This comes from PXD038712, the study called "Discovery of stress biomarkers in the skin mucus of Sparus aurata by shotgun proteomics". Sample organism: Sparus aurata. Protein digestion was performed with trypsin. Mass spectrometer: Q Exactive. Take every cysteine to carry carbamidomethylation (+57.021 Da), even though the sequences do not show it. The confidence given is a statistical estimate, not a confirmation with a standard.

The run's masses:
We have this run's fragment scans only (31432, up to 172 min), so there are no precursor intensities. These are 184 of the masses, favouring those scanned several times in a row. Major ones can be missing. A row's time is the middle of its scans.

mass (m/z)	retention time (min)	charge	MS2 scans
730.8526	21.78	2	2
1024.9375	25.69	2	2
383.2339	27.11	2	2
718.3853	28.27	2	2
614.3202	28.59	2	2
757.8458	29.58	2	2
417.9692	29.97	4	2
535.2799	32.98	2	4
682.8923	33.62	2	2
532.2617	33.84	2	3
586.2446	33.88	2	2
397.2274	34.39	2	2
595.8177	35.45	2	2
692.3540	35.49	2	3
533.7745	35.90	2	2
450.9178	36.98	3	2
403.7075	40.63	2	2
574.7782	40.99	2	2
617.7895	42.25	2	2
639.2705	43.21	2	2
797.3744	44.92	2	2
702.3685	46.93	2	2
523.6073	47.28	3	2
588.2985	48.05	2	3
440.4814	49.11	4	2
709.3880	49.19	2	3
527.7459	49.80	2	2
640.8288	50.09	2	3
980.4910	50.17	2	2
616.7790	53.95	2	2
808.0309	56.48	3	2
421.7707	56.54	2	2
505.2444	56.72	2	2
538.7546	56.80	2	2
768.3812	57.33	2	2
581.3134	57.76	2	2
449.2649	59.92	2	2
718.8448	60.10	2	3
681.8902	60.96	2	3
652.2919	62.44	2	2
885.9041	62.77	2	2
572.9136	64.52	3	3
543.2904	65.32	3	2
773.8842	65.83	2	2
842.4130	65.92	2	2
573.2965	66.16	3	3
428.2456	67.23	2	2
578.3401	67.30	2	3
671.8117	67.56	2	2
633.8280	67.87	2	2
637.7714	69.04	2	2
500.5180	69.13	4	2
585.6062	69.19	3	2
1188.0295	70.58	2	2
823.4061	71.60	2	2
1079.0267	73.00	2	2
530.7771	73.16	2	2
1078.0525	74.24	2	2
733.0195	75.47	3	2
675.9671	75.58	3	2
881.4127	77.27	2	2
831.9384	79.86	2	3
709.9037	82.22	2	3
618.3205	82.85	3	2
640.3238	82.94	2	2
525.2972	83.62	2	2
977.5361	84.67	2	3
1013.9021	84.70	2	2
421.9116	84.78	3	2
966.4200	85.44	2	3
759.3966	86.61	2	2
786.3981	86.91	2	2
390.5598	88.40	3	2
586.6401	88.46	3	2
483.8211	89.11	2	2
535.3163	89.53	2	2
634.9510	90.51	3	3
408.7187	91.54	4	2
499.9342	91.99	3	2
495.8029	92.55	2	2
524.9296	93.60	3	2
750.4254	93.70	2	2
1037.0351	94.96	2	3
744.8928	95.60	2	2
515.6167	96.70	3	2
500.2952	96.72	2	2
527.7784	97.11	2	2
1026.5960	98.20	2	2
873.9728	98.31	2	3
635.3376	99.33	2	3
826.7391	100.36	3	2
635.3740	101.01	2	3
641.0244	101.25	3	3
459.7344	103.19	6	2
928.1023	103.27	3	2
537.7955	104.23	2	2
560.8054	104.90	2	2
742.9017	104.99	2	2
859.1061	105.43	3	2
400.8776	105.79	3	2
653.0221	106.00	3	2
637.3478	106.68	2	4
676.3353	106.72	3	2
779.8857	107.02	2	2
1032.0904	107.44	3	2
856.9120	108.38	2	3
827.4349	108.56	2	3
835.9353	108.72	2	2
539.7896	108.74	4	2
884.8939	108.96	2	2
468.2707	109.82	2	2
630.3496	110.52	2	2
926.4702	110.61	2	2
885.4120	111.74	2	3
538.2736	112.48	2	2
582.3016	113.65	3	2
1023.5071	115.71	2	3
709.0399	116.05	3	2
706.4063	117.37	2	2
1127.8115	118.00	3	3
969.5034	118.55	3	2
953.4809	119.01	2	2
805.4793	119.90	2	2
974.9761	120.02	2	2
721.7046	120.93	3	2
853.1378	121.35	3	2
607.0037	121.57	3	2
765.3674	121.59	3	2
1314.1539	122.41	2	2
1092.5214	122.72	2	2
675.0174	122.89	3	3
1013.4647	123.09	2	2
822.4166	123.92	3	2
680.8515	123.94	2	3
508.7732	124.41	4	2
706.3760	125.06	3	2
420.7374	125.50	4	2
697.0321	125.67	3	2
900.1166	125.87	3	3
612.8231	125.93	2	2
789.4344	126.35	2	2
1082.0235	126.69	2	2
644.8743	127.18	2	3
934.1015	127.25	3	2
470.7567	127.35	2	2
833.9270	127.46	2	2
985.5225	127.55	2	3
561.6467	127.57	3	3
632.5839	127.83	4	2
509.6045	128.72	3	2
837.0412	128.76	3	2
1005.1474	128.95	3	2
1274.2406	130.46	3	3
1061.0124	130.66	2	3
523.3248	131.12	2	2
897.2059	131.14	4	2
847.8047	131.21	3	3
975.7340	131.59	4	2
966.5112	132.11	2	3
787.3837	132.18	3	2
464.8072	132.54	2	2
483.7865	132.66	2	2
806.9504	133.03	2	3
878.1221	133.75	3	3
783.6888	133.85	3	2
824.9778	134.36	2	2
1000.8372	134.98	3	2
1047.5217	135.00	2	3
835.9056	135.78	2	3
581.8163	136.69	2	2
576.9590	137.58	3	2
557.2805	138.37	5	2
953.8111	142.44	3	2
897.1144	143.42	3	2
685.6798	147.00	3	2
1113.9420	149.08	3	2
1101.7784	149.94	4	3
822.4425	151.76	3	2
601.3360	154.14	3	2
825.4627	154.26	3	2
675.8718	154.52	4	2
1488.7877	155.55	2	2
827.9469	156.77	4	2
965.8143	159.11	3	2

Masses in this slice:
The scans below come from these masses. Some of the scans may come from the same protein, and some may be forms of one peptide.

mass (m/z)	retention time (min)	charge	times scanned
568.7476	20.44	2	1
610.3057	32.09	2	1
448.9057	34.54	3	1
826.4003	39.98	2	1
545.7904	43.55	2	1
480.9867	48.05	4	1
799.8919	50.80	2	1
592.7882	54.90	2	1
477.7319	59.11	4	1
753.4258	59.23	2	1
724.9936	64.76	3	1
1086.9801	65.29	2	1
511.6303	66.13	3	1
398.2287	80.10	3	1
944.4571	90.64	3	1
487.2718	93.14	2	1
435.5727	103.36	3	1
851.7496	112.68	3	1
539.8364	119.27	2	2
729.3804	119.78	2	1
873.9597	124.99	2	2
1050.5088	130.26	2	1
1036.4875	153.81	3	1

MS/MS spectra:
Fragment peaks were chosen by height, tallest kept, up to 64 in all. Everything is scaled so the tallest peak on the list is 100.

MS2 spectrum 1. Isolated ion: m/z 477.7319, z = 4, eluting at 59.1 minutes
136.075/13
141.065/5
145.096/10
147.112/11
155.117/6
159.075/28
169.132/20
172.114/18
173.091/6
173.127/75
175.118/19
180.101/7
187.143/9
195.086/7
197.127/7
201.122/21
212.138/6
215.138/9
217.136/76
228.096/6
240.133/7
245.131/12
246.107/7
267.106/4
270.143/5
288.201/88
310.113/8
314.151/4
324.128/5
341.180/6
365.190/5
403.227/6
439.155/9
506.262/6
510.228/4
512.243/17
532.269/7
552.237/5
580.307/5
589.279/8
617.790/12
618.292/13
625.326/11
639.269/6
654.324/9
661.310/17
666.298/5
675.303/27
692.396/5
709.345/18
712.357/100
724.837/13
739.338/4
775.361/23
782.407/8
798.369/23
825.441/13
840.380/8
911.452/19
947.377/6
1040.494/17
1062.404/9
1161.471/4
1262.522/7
Putative peptide: TGSITVDGHELHEEDLR - 0.99
Source protein: Isoleucine--tRNA ligase, cytoplasmic (IARS1, A0A671U5C9)
Assigned peaks: y1 = 175.118 | y2 = 288.201 | y3 = 403.227 | y4 = 532.269 | y5 = 661.310 | y6 = 798.369 | y7 = 911.452 | y8 = 1040.494 | y9++ = 589.279 | y10++ = 617.790 | y11++ = 675.303 | y12++ = 724.837 | y13++ = 775.361 | b2 = 159.075 | b3 = 246.107 | y11-H2O++ = 666.298 | b2-H2O = 141.065 | b3-H2O = 228.096 | b4-H2O = 341.180 | int. DGH = 310.113 | int. GHE = 324.128 | int. DGHE = 439.155 | y10++ iso1 = 618.292

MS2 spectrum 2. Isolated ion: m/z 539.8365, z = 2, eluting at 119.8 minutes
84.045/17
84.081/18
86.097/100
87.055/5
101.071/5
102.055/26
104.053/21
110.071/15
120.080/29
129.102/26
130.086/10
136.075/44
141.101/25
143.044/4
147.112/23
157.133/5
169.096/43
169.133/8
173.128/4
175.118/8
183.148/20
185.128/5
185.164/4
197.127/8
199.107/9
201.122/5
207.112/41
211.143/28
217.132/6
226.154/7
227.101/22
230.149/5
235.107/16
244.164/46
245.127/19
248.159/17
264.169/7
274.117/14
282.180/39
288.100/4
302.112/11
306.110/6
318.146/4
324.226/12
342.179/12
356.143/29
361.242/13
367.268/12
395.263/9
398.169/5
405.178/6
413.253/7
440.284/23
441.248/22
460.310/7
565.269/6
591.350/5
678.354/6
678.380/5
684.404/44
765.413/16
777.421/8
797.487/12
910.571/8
Putative peptide: APLLPFPVPK - 0.99
Source protein: Isoleucine--tRNA ligase, cytoplasmic (IARS1, A0A671U5C9)
Assigned peaks: y1 = 147.112 | y2 = 244.164 | y4 = 440.284 | y6 = 684.404 | y7 = 797.487 | y8 = 910.571 | b2 = 169.096 | b3 = 282.180 | b4 = 395.263 | y1-H2O = 129.102 | y1-NH3 = 130.086 | y2-H2O = 226.154 | b3-H2O = 264.169 | a2 = 141.101 | a4 = 367.268 | int. PLL = 324.226 | int. PFP = 342.179 | int. PFPV = 441.248 | imm. K-NH3 = 84.081 | imm. L/I = 86.097 | imm. F = 120.080

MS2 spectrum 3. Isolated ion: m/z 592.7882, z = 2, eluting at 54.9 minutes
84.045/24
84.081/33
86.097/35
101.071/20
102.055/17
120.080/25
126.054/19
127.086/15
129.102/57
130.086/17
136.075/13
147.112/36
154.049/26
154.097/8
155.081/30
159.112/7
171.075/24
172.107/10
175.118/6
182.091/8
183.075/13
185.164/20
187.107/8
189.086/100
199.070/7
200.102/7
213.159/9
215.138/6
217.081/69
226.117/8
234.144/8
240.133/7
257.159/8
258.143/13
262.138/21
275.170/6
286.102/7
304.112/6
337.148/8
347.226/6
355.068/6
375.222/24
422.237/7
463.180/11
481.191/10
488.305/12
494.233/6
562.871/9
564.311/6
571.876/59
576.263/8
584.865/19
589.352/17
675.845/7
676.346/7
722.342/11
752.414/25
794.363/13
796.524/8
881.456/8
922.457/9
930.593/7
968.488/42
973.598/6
Putative peptide: SESEYTILDK - 0.99
Source protein: Isoleucine--tRNA ligase, cytoplasmic (IARS1, A0A671U5C9)
Assigned peaks: y1 = 147.112 | y2 = 262.138 | y3 = 375.222 | y4 = 488.305 | y5 = 589.352 | y6 = 752.414 | y7 = 881.456 | y8 = 968.488 | b2 = 217.081 | b3 = 304.112 | y1-H2O = 129.102 | y1-NH3 = 130.086 | b2-H2O = 199.070 | b3-H2O = 286.102 | a2 = 189.086 | int. SEYT = 481.191 | imm. E-H2O = 84.045 | imm. K-NH3 = 84.081 | imm. L/I = 86.097 | imm. E = 102.055 | imm. Y = 136.075

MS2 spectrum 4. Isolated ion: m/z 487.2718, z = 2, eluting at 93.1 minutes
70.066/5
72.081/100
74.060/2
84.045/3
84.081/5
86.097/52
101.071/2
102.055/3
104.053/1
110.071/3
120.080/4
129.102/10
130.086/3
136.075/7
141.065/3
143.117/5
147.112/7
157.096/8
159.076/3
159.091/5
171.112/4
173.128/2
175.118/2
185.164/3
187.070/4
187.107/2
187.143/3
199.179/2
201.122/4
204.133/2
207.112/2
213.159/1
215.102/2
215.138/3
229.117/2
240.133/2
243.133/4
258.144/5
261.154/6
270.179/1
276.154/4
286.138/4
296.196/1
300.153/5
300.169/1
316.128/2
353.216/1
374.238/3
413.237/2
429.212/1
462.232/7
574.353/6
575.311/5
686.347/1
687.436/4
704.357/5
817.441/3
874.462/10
Putative peptide: unassigned

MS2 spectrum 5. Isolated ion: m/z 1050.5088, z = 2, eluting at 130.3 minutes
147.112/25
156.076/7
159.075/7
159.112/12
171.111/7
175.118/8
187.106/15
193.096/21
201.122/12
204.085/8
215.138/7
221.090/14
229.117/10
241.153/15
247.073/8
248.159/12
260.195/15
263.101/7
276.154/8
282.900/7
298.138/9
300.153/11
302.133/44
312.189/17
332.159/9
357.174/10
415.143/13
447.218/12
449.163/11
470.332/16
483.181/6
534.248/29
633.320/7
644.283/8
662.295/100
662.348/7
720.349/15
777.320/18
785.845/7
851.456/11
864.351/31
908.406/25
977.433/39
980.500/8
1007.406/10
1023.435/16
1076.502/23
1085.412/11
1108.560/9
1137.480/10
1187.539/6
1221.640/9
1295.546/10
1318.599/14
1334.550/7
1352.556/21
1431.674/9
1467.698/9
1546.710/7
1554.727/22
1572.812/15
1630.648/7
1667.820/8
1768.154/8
Putative peptide: SVDMLSDMLQEHDEPILK - 0.90
Source protein: Nucleosome assembly protein 1-like 4a (nap1l4a, A0A671XFZ9)
Assigned peaks: y1 = 147.112 | y2 = 260.195 | y4 = 470.332 | y7 = 851.456 | y8 = 980.500 | y9 = 1108.560 | y10 = 1221.640 | y12 = 1467.698 | y13 = 1554.727 | y14 = 1667.820 | b2 = 187.106 | b3 = 302.133 | b14 = 1630.648 | b15++ = 864.351 | b17++ = 977.433 | a2 = 159.112 | int. MLS = 332.159

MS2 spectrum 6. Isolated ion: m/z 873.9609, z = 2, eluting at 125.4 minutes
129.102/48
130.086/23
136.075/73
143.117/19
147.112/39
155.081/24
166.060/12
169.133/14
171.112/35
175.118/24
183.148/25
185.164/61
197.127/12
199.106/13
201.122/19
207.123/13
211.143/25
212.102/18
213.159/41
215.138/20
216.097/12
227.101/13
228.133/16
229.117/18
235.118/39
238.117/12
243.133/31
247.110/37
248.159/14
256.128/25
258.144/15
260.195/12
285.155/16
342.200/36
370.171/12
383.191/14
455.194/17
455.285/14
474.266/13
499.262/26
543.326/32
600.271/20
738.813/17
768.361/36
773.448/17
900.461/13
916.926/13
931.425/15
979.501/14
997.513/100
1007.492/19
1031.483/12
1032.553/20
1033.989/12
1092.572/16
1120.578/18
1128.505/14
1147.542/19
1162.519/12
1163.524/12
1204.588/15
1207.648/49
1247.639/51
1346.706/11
Putative peptide: IESAVSQMQSVIELGR - 0.90
Source protein: Isoleucine--tRNA ligase, cytoplasmic (IARS1, A0A671U5C9)
Assigned peaks: y1 = 175.118 | y4 = 474.266 | y7 = 773.448 | y9 = 1032.553 | y11 = 1247.639 | y12 = 1346.706 | b2 = 243.133 | b4-H2O = 383.191 | a2 = 215.138
Probable second peptide in the scan: AVNPGTPLPPMEPWLK/2 at m/z 873.97, with y1 = 147.112 | b2 = 171.112 | y2 = 260.195 | b3 = 285.155 | y4 = 543.326 | y7 = 900.461 | y8 = 997.513 | y10 = 1207.648

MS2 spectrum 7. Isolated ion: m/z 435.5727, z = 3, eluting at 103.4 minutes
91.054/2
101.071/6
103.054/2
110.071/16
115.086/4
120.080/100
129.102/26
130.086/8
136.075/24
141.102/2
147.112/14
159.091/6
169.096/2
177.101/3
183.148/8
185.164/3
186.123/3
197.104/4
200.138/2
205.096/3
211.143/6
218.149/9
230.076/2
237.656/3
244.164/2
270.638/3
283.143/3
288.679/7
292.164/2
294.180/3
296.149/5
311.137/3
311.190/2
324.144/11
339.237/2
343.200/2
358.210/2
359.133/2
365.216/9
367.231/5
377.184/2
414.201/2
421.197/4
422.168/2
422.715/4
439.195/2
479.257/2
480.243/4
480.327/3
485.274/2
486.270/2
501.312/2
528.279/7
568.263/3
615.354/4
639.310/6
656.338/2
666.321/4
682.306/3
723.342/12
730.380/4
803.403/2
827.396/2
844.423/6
Putative peptide: YKPLFQYFAK - 0.99
Source protein: Isoleucine--tRNA ligase, cytoplasmic (IARS1, A0A671U5C9)
Assigned peaks: y1 = 147.112 | y2 = 218.149 | y3 = 365.216 | y4 = 528.279 | y5 = 656.338 | y6 = 803.403 | b2 = 292.164 | y1-H2O = 129.102 | y1-NH3 = 130.086 | y2-H2O = 200.138 | y5-NH3 = 639.310 | b4-NH3 = 485.274 | int. PL-CO = 183.148 | int. PL = 211.143 | int. YF-CO = 283.143 | int. YF = 311.137 | int. KPL = 339.237 | int. PLF = 358.210 | int. FQY = 439.195 | int. PLFQ = 486.270 | imm. Q = 101.071 | imm. F = 120.080 | imm. Y = 136.075

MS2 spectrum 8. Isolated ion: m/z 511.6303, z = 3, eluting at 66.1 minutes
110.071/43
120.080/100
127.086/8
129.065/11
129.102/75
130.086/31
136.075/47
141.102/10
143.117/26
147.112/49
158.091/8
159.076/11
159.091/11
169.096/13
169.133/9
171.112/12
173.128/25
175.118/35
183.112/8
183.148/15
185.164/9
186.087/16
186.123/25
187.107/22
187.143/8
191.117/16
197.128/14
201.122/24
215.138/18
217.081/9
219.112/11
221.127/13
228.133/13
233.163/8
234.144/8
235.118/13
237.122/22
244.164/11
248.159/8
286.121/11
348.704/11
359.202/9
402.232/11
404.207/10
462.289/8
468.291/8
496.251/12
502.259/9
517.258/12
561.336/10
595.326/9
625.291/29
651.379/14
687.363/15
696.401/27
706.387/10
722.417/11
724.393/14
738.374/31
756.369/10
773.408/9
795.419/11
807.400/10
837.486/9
Putative peptide: ELDRPLIPHTLTK - 0.90
Source protein: Proline rich mitotic checkpoint control factor (PRCC, A0A671VWI3)
Assigned peaks: y1 = 147.112 | y2 = 248.159 | y4 = 462.289 | y6 = 696.401 | y6++ = 348.704 | b6 = 724.393 | b7 = 837.486 | y1-H2O = 129.102 | y1-NH3 = 130.086 | b4-H2O = 496.251 | b6-H2O = 706.387 | a2 = 215.138 | imm. H = 110.071

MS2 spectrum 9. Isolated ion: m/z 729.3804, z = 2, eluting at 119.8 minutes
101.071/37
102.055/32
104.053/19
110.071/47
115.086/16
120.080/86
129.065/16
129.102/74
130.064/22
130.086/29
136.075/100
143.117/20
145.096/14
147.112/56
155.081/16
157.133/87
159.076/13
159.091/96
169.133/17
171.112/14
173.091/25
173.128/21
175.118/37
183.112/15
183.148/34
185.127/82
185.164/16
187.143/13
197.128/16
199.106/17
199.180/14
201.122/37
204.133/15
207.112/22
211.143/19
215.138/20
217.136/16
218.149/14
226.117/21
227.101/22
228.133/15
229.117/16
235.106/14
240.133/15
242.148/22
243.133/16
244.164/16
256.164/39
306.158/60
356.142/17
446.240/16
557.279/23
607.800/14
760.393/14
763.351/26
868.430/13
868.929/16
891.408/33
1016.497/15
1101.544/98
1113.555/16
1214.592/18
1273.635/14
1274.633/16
Putative peptide: AIATPIQGVWDMR - 0.99
Source protein: Protein argonaute-2 (AGO2, A0A671XAF6)
Assigned peaks: y1 = 175.118 | y2 = 306.158 | y6 = 763.351 | y7 = 891.408 | y9 = 1101.544 | y11 = 1273.635 | b2 = 185.127 | b3 = 256.164 | a2 = 157.133 | imm. Q = 101.071 | imm. M = 104.053 | imm. W = 159.091 | y11 iso1 = 1274.633

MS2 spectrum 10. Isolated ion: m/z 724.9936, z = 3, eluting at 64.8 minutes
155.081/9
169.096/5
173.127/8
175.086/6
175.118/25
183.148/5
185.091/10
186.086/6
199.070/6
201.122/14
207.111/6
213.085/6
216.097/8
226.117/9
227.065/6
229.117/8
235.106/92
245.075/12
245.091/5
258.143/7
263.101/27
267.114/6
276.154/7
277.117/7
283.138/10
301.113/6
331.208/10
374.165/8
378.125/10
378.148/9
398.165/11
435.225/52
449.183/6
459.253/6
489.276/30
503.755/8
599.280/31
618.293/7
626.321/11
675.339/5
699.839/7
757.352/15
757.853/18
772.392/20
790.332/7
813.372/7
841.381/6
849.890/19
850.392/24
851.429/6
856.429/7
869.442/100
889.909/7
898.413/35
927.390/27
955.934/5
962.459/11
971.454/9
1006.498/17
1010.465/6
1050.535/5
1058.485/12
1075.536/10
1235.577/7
Putative peptide: DFDPGQDTYQHPPADGGSLR - 0.99
Source protein: Aconitate hydratase, mitochondrial (ACO2, A0A671U1I2)
Assigned peaks: y1 = 175.118 | y5 = 489.276 | y7 = 675.339 | y8 = 772.392 | y9 = 869.442 | y9++ = 435.225 | y10 = 1006.498 | y10++ = 503.755 | y13++ = 699.839 | y14++ = 757.352 | y16++ = 849.890 | y17++ = 898.413 | y17+++ = 599.280 | y18++ = 955.934 | b2 = 263.101 | b3 = 378.125 | y9-H2O = 851.429 | y16-NH3++ = 841.381 | y17-NH3++ = 889.909 | b2-H2O = 245.091 | a2 = 235.106 | int. PG = 155.081 | int. PA = 169.096 | int. SL-CO = 173.127 | int. DP-CO = 185.091 | int. GQ = 186.086 | int. SL = 201.122 | int. DP = 213.085 | int. GSL = 258.143 | int. PGQ = 283.138 | int. GQD = 301.113 | int. DPGQ = 398.165 | y14++ iso1 = 757.853 | y16++ iso1 = 850.392

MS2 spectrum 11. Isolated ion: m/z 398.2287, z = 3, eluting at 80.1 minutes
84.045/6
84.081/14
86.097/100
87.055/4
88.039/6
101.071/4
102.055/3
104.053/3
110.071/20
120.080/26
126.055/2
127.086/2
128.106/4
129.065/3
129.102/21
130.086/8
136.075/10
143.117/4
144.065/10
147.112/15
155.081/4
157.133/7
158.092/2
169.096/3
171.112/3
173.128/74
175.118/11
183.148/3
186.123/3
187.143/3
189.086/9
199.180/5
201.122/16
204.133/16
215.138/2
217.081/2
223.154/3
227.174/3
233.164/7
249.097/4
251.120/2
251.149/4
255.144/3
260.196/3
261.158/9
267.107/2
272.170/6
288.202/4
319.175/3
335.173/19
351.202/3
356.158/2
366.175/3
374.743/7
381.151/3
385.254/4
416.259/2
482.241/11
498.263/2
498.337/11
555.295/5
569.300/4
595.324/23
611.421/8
Putative peptide: DTVEHLLLPR - 0.99
Source protein: Uncharacterized protein (ppp4r1l, A0A671U3J2)
Assigned peaks: y1 = 175.118 | y2 = 272.170 | y3 = 385.254 | y4 = 498.337 | y5 = 611.421 | y6++ = 374.743 | b2 = 217.081 | y1-NH3 = 158.092 | y2-NH3 = 255.144 | a1 = 88.039 | a2 = 189.086 | int. VEH = 366.175 | imm. E-H2O = 84.045 | imm. L/I = 86.097 | imm. E = 102.055 | imm. H = 110.071

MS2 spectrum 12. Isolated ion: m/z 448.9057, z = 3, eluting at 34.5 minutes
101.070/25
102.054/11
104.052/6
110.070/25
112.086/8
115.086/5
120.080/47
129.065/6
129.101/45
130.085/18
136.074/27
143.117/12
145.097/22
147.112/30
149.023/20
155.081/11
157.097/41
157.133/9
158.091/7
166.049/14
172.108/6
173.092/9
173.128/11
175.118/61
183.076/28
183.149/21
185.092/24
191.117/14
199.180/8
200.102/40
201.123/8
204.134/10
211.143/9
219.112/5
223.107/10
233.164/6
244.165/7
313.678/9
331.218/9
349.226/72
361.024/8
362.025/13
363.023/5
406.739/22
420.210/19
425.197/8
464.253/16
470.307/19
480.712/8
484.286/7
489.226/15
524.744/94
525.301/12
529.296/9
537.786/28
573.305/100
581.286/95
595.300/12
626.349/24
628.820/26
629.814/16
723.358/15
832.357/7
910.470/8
Putative peptide: AQAFDDARPVVR - 0.99
Source protein: Complement C3-like (LOC115582832, A0A671XQY0)
Assigned peaks: y1 = 175.118 | y4 = 470.307 | y6++ = 349.226 | y7++ = 406.739 | y8++ = 464.253 | y9++ = 537.786 | y10++ = 573.305 | b2 = 200.102 | y1-NH3 = 158.091 | y8-NH3 = 910.470 | y11-NH3++ = 628.820 | b2-NH3 = 183.076 | a2 = 172.108 | imm. Q = 101.070 | imm. R-NH3 = 112.086 | imm. F = 120.080

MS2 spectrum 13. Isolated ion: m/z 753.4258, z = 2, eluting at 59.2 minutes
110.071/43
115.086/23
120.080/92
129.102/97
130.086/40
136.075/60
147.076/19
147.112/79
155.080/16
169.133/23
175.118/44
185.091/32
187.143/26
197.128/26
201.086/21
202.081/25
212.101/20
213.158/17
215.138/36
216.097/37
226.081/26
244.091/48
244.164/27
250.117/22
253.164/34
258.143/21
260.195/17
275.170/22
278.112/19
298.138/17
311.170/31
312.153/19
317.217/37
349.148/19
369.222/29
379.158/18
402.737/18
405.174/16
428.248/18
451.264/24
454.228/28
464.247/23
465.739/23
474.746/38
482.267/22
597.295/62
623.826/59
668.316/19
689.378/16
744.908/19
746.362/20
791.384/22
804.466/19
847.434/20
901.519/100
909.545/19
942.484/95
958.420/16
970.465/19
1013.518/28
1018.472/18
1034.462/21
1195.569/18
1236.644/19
Putative peptide: IRPDDHITIQGLK - 0.99
Source protein: Aconitate hydratase, mitochondrial (ACO2, A0A671U1I2)
Assigned peaks: y1 = 147.112 | y2 = 260.195 | y3 = 317.217 | y8 = 909.545 | y11 = 1236.644 | b4 = 482.267 | b5 = 597.295 | b7 = 847.434 | b8++ = 474.746 | b11++ = 623.826 | y1-H2O = 129.102 | y1-NH3 = 130.086 | y4-NH3 = 428.248 | b2-NH3 = 253.164 | b8-H2O++ = 465.739 | p-NH3++ = 744.908 | imm. H = 110.071

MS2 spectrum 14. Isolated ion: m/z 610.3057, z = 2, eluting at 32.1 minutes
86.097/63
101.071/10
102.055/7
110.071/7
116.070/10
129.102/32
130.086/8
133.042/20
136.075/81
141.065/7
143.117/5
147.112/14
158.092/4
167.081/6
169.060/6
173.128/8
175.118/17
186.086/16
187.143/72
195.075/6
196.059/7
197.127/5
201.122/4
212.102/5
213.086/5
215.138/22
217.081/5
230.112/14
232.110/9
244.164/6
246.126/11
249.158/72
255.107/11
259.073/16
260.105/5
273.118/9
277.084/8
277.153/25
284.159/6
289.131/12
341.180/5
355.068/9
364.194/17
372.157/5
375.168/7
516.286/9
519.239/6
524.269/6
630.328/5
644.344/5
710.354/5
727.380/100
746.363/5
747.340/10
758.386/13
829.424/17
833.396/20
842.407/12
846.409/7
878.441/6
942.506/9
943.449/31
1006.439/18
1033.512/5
Putative peptide: YLTDPNNQVR - 0.99
Source protein: Uncharacterized protein (ppp4r1l, A0A671U3J2)
Assigned peaks: y1 = 175.118 | y4 = 516.286 | y5 = 630.328 | y6 = 727.380 | y6++ = 364.194 | y7 = 842.407 | y8 = 943.449 | b2 = 277.153 | y1-NH3 = 158.092 | y6-NH3 = 710.354 | a2 = 249.158 | int. LT-CO = 187.143 | int. LT-H2O = 197.127 | int. PN = 212.102 | int. DP = 213.086 | int. LT = 215.138 | int. TD = 217.081 | imm. L/I = 86.097 | imm. Q = 101.071 | imm. Y = 136.075

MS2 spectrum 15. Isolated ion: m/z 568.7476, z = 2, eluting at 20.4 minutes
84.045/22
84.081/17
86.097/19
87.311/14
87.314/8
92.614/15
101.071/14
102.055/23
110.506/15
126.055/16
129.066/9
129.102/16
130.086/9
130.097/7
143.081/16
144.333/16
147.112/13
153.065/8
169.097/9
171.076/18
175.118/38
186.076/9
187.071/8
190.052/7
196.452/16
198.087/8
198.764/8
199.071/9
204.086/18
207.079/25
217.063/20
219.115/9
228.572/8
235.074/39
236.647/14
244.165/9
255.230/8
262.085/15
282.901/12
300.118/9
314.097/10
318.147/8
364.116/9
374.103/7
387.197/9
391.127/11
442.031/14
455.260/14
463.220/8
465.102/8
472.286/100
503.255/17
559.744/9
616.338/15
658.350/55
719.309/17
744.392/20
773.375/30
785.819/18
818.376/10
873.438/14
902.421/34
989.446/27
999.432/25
Putative peptide: M[Oxidation]SEDGEPTVR - 0.99
Source protein: Uncharacterized protein (ppp4r1l, A0A671U3J2)
Assigned peaks: y1 = 175.118 | y4 = 472.286 | y6 = 658.350 | y7 = 773.375 | y8 = 902.421 | y9 = 989.446 | b2 = 235.074 | b3 = 364.116 | y4-NH3 = 455.260 | b2-CH4SO = 171.076 | b2-H2O = 217.063 | b3-CH4SO = 300.118 | a2 = 207.079 | p-H2O++ = 559.744 | imm. E-H2O = 84.045 | imm. E = 102.055
Probable second peptide in the scan: M[Oxidation]NEQLQAER/2 at m/z 567.76, with b2 = 262.085 | b3 = 391.127 | y4 = 503.255 | y5 = 616.338 | y7 = 873.438

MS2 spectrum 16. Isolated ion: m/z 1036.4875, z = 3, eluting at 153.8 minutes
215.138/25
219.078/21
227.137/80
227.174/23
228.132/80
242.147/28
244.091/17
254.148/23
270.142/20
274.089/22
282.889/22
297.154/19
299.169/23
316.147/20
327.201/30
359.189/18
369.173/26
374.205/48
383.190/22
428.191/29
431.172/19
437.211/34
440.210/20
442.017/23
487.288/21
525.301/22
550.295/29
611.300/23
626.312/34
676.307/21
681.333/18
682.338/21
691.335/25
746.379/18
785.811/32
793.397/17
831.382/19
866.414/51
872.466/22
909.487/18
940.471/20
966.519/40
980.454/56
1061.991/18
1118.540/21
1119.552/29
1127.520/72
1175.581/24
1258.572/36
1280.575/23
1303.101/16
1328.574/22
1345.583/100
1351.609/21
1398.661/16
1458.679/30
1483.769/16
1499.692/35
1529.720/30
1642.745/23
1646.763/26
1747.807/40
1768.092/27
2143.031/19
Putative peptide: GMGTVTFEQSLEAVQAISMFNGQMLFDR - 0.90
Source protein: Myelin expression factor 2 (MYEF2, A0A671XXY5)
Assigned peaks: y3 = 437.211 | y4 = 550.295 | y5 = 681.333 | y7 = 866.414 | y8 = 980.454 | y9 = 1127.520 | y10 = 1258.572 | y11 = 1345.583 | y12 = 1458.679 | y13 = 1529.720 | b12 = 1280.575 | b13 = 1351.609 | y11-NH3 = 1328.574 | b5-H2O = 428.191 | b7-H2O = 676.307 | int. AVQ = 299.169 | int. GTVT = 359.189

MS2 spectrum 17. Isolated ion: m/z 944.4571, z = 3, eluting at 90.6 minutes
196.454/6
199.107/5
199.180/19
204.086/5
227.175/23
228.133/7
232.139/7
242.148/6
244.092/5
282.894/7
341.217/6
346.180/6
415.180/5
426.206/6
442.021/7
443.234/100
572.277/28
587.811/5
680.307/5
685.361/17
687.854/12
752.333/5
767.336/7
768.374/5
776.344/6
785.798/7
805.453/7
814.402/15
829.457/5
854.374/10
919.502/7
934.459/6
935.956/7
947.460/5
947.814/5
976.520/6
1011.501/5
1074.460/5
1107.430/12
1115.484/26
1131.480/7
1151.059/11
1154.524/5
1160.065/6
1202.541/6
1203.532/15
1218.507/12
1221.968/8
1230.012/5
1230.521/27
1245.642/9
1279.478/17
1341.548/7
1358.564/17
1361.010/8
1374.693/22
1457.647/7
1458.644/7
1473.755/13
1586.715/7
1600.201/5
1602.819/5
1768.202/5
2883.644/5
Putative peptide: ILLQEAHNGPTAEVQDGDEELEPGGGR - 0.99
Source protein: a variant or close relative of non-specific serine/threonine protein kinase (TAOK1, A0A671UI65)
Assigned peaks: y2 = 232.139 | y4 = 346.180 | y5 = 443.234 | y6 = 572.277 | y7 = 685.361 | y8 = 814.402 | y11 = 1115.484 | y12 = 1230.521 | y13 = 1358.564 | y14 = 1457.647 | b2 = 227.175 | b7 = 805.453 | b8 = 919.502 | b9 = 976.520 | b11++ = 587.811 | b12 = 1245.642 | b13 = 1374.693 | b13++ = 687.854 | b14 = 1473.755 | y5-NH3 = 426.206 | y13-NH3 = 1341.548 | b18-H2O++ = 935.956 | a2 = 199.180 | int. PT = 199.107 | int. VQ = 228.133 | int. LQ = 242.148 | int. QD = 244.092 | y14 iso1 = 1458.644

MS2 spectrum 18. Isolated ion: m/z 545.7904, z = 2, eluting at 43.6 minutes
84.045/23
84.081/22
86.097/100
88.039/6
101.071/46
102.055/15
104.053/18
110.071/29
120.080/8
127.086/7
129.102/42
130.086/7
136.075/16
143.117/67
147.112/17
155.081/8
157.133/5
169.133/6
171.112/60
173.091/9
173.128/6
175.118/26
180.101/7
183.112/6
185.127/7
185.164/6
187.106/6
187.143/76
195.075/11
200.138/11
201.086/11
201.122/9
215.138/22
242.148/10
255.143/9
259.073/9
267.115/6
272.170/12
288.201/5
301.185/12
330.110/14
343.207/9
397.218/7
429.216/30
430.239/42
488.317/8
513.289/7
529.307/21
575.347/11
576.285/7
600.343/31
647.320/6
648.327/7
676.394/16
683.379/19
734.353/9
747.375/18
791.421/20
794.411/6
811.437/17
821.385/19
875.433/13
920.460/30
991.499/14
Putative peptide: VAEDTSSILR - 0.99
Source protein: Propionyl-CoA carboxylase alpha chain, mitochondrial (PCCA, A0A671W3Z5)
Assigned peaks: y1 = 175.118 | y2 = 288.201 | y4 = 488.317 | y5 = 575.347 | y6 = 676.394 | y7 = 791.421 | y8 = 920.460 | y9 = 991.499 | b2 = 171.112 | a2 = 143.117 | imm. E-H2O = 84.045 | imm. L/I = 86.097 | imm. D = 88.039 | imm. E = 102.055

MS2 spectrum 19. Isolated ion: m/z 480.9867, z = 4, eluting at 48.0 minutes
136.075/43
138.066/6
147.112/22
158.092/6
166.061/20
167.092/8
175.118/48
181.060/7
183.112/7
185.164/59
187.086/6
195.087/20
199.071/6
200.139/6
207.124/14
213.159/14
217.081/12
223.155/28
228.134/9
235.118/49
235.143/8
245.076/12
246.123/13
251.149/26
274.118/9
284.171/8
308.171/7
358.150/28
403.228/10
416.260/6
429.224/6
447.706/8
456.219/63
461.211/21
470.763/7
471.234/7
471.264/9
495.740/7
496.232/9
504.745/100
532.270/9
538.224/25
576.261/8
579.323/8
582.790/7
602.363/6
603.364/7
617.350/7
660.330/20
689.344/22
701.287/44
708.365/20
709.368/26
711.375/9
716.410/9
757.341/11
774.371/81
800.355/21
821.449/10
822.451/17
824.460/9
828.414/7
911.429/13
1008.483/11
Putative peptide: IVYGHLDDPHNQEIDR - 0.99
Source protein: Aconitate hydratase, mitochondrial (ACO2, A0A671U1I2)
Assigned peaks: y1 = 175.118 | y3 = 403.228 | y4 = 532.270 | y5 = 660.330 | y6 = 774.371 | y7 = 911.429 | y7++ = 456.219 | y8 = 1008.483 | y8++ = 504.745 | b2 = 213.159 | y1-NH3 = 158.092 | y6-NH3 = 757.341 | y7-NH3++ = 447.706 | y8-H2O++ = 495.740 | y8-NH3++ = 496.232 | a2 = 185.164 | int. GH-CO = 167.092 | int. GH = 195.087 | int. PH-CO = 207.124 | int. HL-CO = 223.155 | int. PH = 235.118 | int. HL = 251.149 | int. GHL = 308.171 | int. YGH = 358.150 | int. YGHL = 471.234 | imm. Y = 136.075

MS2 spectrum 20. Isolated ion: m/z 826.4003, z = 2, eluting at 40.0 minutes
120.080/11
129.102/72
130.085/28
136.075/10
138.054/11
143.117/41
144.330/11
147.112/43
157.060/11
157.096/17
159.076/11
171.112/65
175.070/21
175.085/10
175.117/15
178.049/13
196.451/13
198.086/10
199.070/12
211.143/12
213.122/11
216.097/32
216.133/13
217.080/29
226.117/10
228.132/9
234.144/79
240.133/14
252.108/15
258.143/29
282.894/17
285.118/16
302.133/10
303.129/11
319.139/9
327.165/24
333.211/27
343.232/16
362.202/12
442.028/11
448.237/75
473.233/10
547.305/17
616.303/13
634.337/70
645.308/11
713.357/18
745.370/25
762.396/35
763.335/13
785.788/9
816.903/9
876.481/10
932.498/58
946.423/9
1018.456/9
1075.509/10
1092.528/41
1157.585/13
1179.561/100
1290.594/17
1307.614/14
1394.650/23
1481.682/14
Putative peptide: VASSQSCGLQSVDVSK - 0.99
Source protein: ADP-dependent glucokinase (ADPGK, A0A671WY91)
Assigned peaks: y1 = 147.112 | y2 = 234.144 | y3 = 333.211 | y4 = 448.237 | y5 = 547.305 | y6 = 634.337 | y7 = 762.396 | y9 = 932.498 | y10 = 1092.528 | y11 = 1179.561 | y12 = 1307.614 | y13 = 1394.650 | y14 = 1481.682 | b2 = 171.112 | b3 = 258.143 | b5 = 473.233 | b10 = 1018.456 | y1-H2O = 129.102 | y1-NH3 = 130.085 | y2-H2O = 216.133 | y7-NH3 = 745.370 | y10-NH3 = 1075.509 | y12-NH3 = 1290.594 | y12-H2O++ = 645.308 | b3-H2O = 240.133 | b4-H2O = 327.165 | a2 = 143.117 | int. SS-H2O = 157.060 | int. AS = 159.076 | int. SS = 175.070 | int. SQ-H2O = 198.086 | int. SQ = 216.097 | int. SSQ-H2O = 285.118 | int. SVD = 302.133 | int. SSQ = 303.129

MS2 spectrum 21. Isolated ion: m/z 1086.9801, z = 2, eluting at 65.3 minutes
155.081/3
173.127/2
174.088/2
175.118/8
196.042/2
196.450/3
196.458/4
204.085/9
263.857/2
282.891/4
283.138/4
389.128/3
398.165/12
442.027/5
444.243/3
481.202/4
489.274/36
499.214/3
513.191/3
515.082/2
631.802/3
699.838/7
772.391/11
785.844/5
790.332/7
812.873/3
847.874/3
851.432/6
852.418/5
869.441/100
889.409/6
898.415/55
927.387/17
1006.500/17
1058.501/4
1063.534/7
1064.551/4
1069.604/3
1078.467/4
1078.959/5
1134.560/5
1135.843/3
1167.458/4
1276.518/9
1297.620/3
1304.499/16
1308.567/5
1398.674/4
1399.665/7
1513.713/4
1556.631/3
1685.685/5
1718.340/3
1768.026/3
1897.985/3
Same neutral mass as scan 10, in a different charge state. Recurring here: scan 10's y1, y5, y8, y9, y10, y13++ and y17++.
Putative peptide: DFDPGQDTYQHPPADGGSLR - 0.99
Source protein: Aconitate hydratase, mitochondrial (ACO2, A0A671U1I2)
Assigned peaks: y1 = 175.118 | y5 = 489.274 | y8 = 772.391 | y9 = 869.441 | y10 = 1006.500 | y11 = 1134.560 | y12 = 1297.620 | y13 = 1398.674 | y13++ = 699.838 | y17++ = 898.415 | b10 = 1167.458 | b11 = 1304.499 | y9-H2O = 851.432 | y9-NH3 = 852.418 | y15-NH3++ = 812.873 | y17-H2O++ = 889.409 | a11 = 1276.518 | p-NH3++ = 1078.467 | int. PG = 155.081 | int. PGQ = 283.138 | int. DPGQ = 398.165 | int. PGQDT = 499.214 | p-NH3++ iso1 = 1078.959

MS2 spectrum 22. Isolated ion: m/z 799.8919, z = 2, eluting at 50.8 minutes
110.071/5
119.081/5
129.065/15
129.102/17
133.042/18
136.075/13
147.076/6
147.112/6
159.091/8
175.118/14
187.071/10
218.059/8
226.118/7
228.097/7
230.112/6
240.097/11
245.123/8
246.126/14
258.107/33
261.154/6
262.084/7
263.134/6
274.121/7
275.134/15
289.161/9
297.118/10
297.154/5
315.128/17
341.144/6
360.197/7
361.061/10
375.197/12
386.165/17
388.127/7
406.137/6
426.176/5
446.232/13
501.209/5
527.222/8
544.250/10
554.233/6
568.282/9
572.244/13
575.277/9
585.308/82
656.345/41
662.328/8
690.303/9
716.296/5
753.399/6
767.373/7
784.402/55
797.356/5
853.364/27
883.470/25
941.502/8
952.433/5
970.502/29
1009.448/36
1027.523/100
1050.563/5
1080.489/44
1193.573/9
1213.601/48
Putative peptide: AGEQWGSVQAPQANR - 0.90
Source protein: ADP-dependent glucokinase (ADPGK, A0A671WY91)
Assigned peaks: y1 = 175.118 | y2 = 289.161 | y3 = 360.197 | y5 = 585.308 | y6 = 656.345 | y7 = 784.402 | y8 = 883.470 | y9 = 970.502 | y10 = 1027.523 | y11 = 1213.601 | b2 = 129.065 | b3 = 258.107 | b4 = 386.165 | b5 = 572.244 | b7 = 716.296 | y5-NH3 = 568.282 | y7-NH3 = 767.373 | y12-H2O++ = 662.328 | b3-H2O = 240.097 | b5-H2O = 554.233 | b8-H2O = 797.356 | a3 = 230.112 | a5 = 544.250 | int. GE = 187.071 | int. PQ = 226.118 | int. GEQ-H2O = 297.118 | int. QAP = 297.154 | int. GEQ = 315.128 | int. GEQW = 501.209 | imm. W = 159.091
Probable second peptide in the scan: GSTCIAGVYDEANNK/2 at m/z 799.86, with y1 = 147.112 | y2 = 261.154 | y3 = 375.197 | b4 = 406.137 | y4 = 446.232 | y5 = 575.277 | y6 = 690.303 | y7 = 853.364 | y8 = 952.433 | y9 = 1009.448 | y10 = 1080.489 | y11 = 1193.573

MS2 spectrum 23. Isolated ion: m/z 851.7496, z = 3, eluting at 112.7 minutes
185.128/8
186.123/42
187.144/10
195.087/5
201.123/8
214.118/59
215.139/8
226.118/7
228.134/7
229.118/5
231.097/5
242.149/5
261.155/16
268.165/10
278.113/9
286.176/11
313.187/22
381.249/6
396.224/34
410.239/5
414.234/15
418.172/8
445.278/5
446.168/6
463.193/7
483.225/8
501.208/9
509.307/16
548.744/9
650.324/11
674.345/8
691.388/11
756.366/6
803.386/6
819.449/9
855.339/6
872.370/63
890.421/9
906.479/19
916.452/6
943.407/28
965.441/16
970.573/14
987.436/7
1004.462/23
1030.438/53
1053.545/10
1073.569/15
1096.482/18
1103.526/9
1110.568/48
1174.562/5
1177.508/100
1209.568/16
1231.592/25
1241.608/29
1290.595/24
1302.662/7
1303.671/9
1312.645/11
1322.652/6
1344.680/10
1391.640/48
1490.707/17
Putative peptide: GHLDNISNNMLIGAVNSENDAINK - 0.99
Source protein: Aconitate hydratase, mitochondrial (ACO2, A0A671U1I2)
Assigned peaks: y2 = 261.155 | y4 = 445.278 | y6 = 674.345 | y7 = 803.386 | y8 = 890.421 | y9 = 1004.462 | y10 = 1103.526 | y11 = 1174.562 | y12 = 1231.592 | y13 = 1344.680 | b2 = 195.087 | b6 = 650.324 | b9 = 965.441 | b9++ = 483.225 | b10 = 1096.482 | b10++ = 548.744 | b11 = 1209.568 | b12 = 1322.652 | y9-NH3 = 987.436 | int. GAV = 228.134 | int. IGA = 242.149

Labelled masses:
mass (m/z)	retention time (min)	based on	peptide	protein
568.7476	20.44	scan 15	M[Oxidation]SEDGEPTVR	ppp4r1l
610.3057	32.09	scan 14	YLTDPNNQVR	ppp4r1l
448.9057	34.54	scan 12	AQAFDDARPVVR	Complement C3-like (A0A671XQY0)
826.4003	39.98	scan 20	VASSQSCGLQSVDVSK	ADPGK
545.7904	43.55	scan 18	VAEDTSSILR	PCCA
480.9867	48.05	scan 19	IVYGHLDDPHNQEIDR	ACO2
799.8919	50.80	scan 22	AGEQWGSVQAPQANR	ADPGK
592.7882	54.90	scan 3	SESEYTILDK	IARS1
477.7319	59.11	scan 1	TGSITVDGHELHEEDLR	IARS1
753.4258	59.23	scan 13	IRPDDHITIQGLK	ACO2
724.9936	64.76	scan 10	DFDPGQDTYQHPPADGGSLR	ACO2
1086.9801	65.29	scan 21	DFDPGQDTYQHPPADGGSLR	ACO2
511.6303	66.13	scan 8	ELDRPLIPHTLTK	PRCC
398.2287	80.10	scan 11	DTVEHLLLPR	ppp4r1l
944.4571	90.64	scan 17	ILLQEAHNGPTAEVQDGDEELEPGGGR	a variant or close relative of TAOK1
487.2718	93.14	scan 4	no label	-
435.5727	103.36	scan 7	YKPLFQYFAK	IARS1
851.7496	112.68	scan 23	GHLDNISNNMLIGAVNSENDAINK	ACO2
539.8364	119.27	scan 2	APLLPFPVPK	IARS1
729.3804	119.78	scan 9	AIATPIQGVWDMR	AGO2
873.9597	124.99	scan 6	IESAVSQMQSVIELGR	IARS1
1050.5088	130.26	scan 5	SVDMLSDMLQEHDEPILK	nap1l4a
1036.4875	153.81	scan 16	GMGTVTFEQSLEAVQAISMFNGQMLFDR	MYEF2

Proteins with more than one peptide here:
- Scans 1, 2, 3, 6 and 7: 5 peptides of Isoleucine--tRNA ligase, cytoplasmic (IARS1, A0A671U5C9). These scans cover residues 295-304, 315-324, 844-859, 956-972 and 1065-1074 of its 1294 residues.
- Scans 10, 13, 19, 21 and 23: 4 peptides of Aconitate hydratase, mitochondrial (ACO2, A0A671U1I2). These scans cover residues 71-86, 538-557, 610-633 and 720-732 of its 782 residues.
- Scans 11, 14 and 15: 3 peptides of Uncharacterized protein (ppp4r1l, A0A671U3J2). These scans cover residues 109-118, 154-163 and 222-231 of its 1014 residues.
- Scans 20 and 22: 2 peptides of ADP-dependent glucokinase (ADPGK, A0A671WY91). These scans cover residues 213-227 and 409-424 of its 499 residues.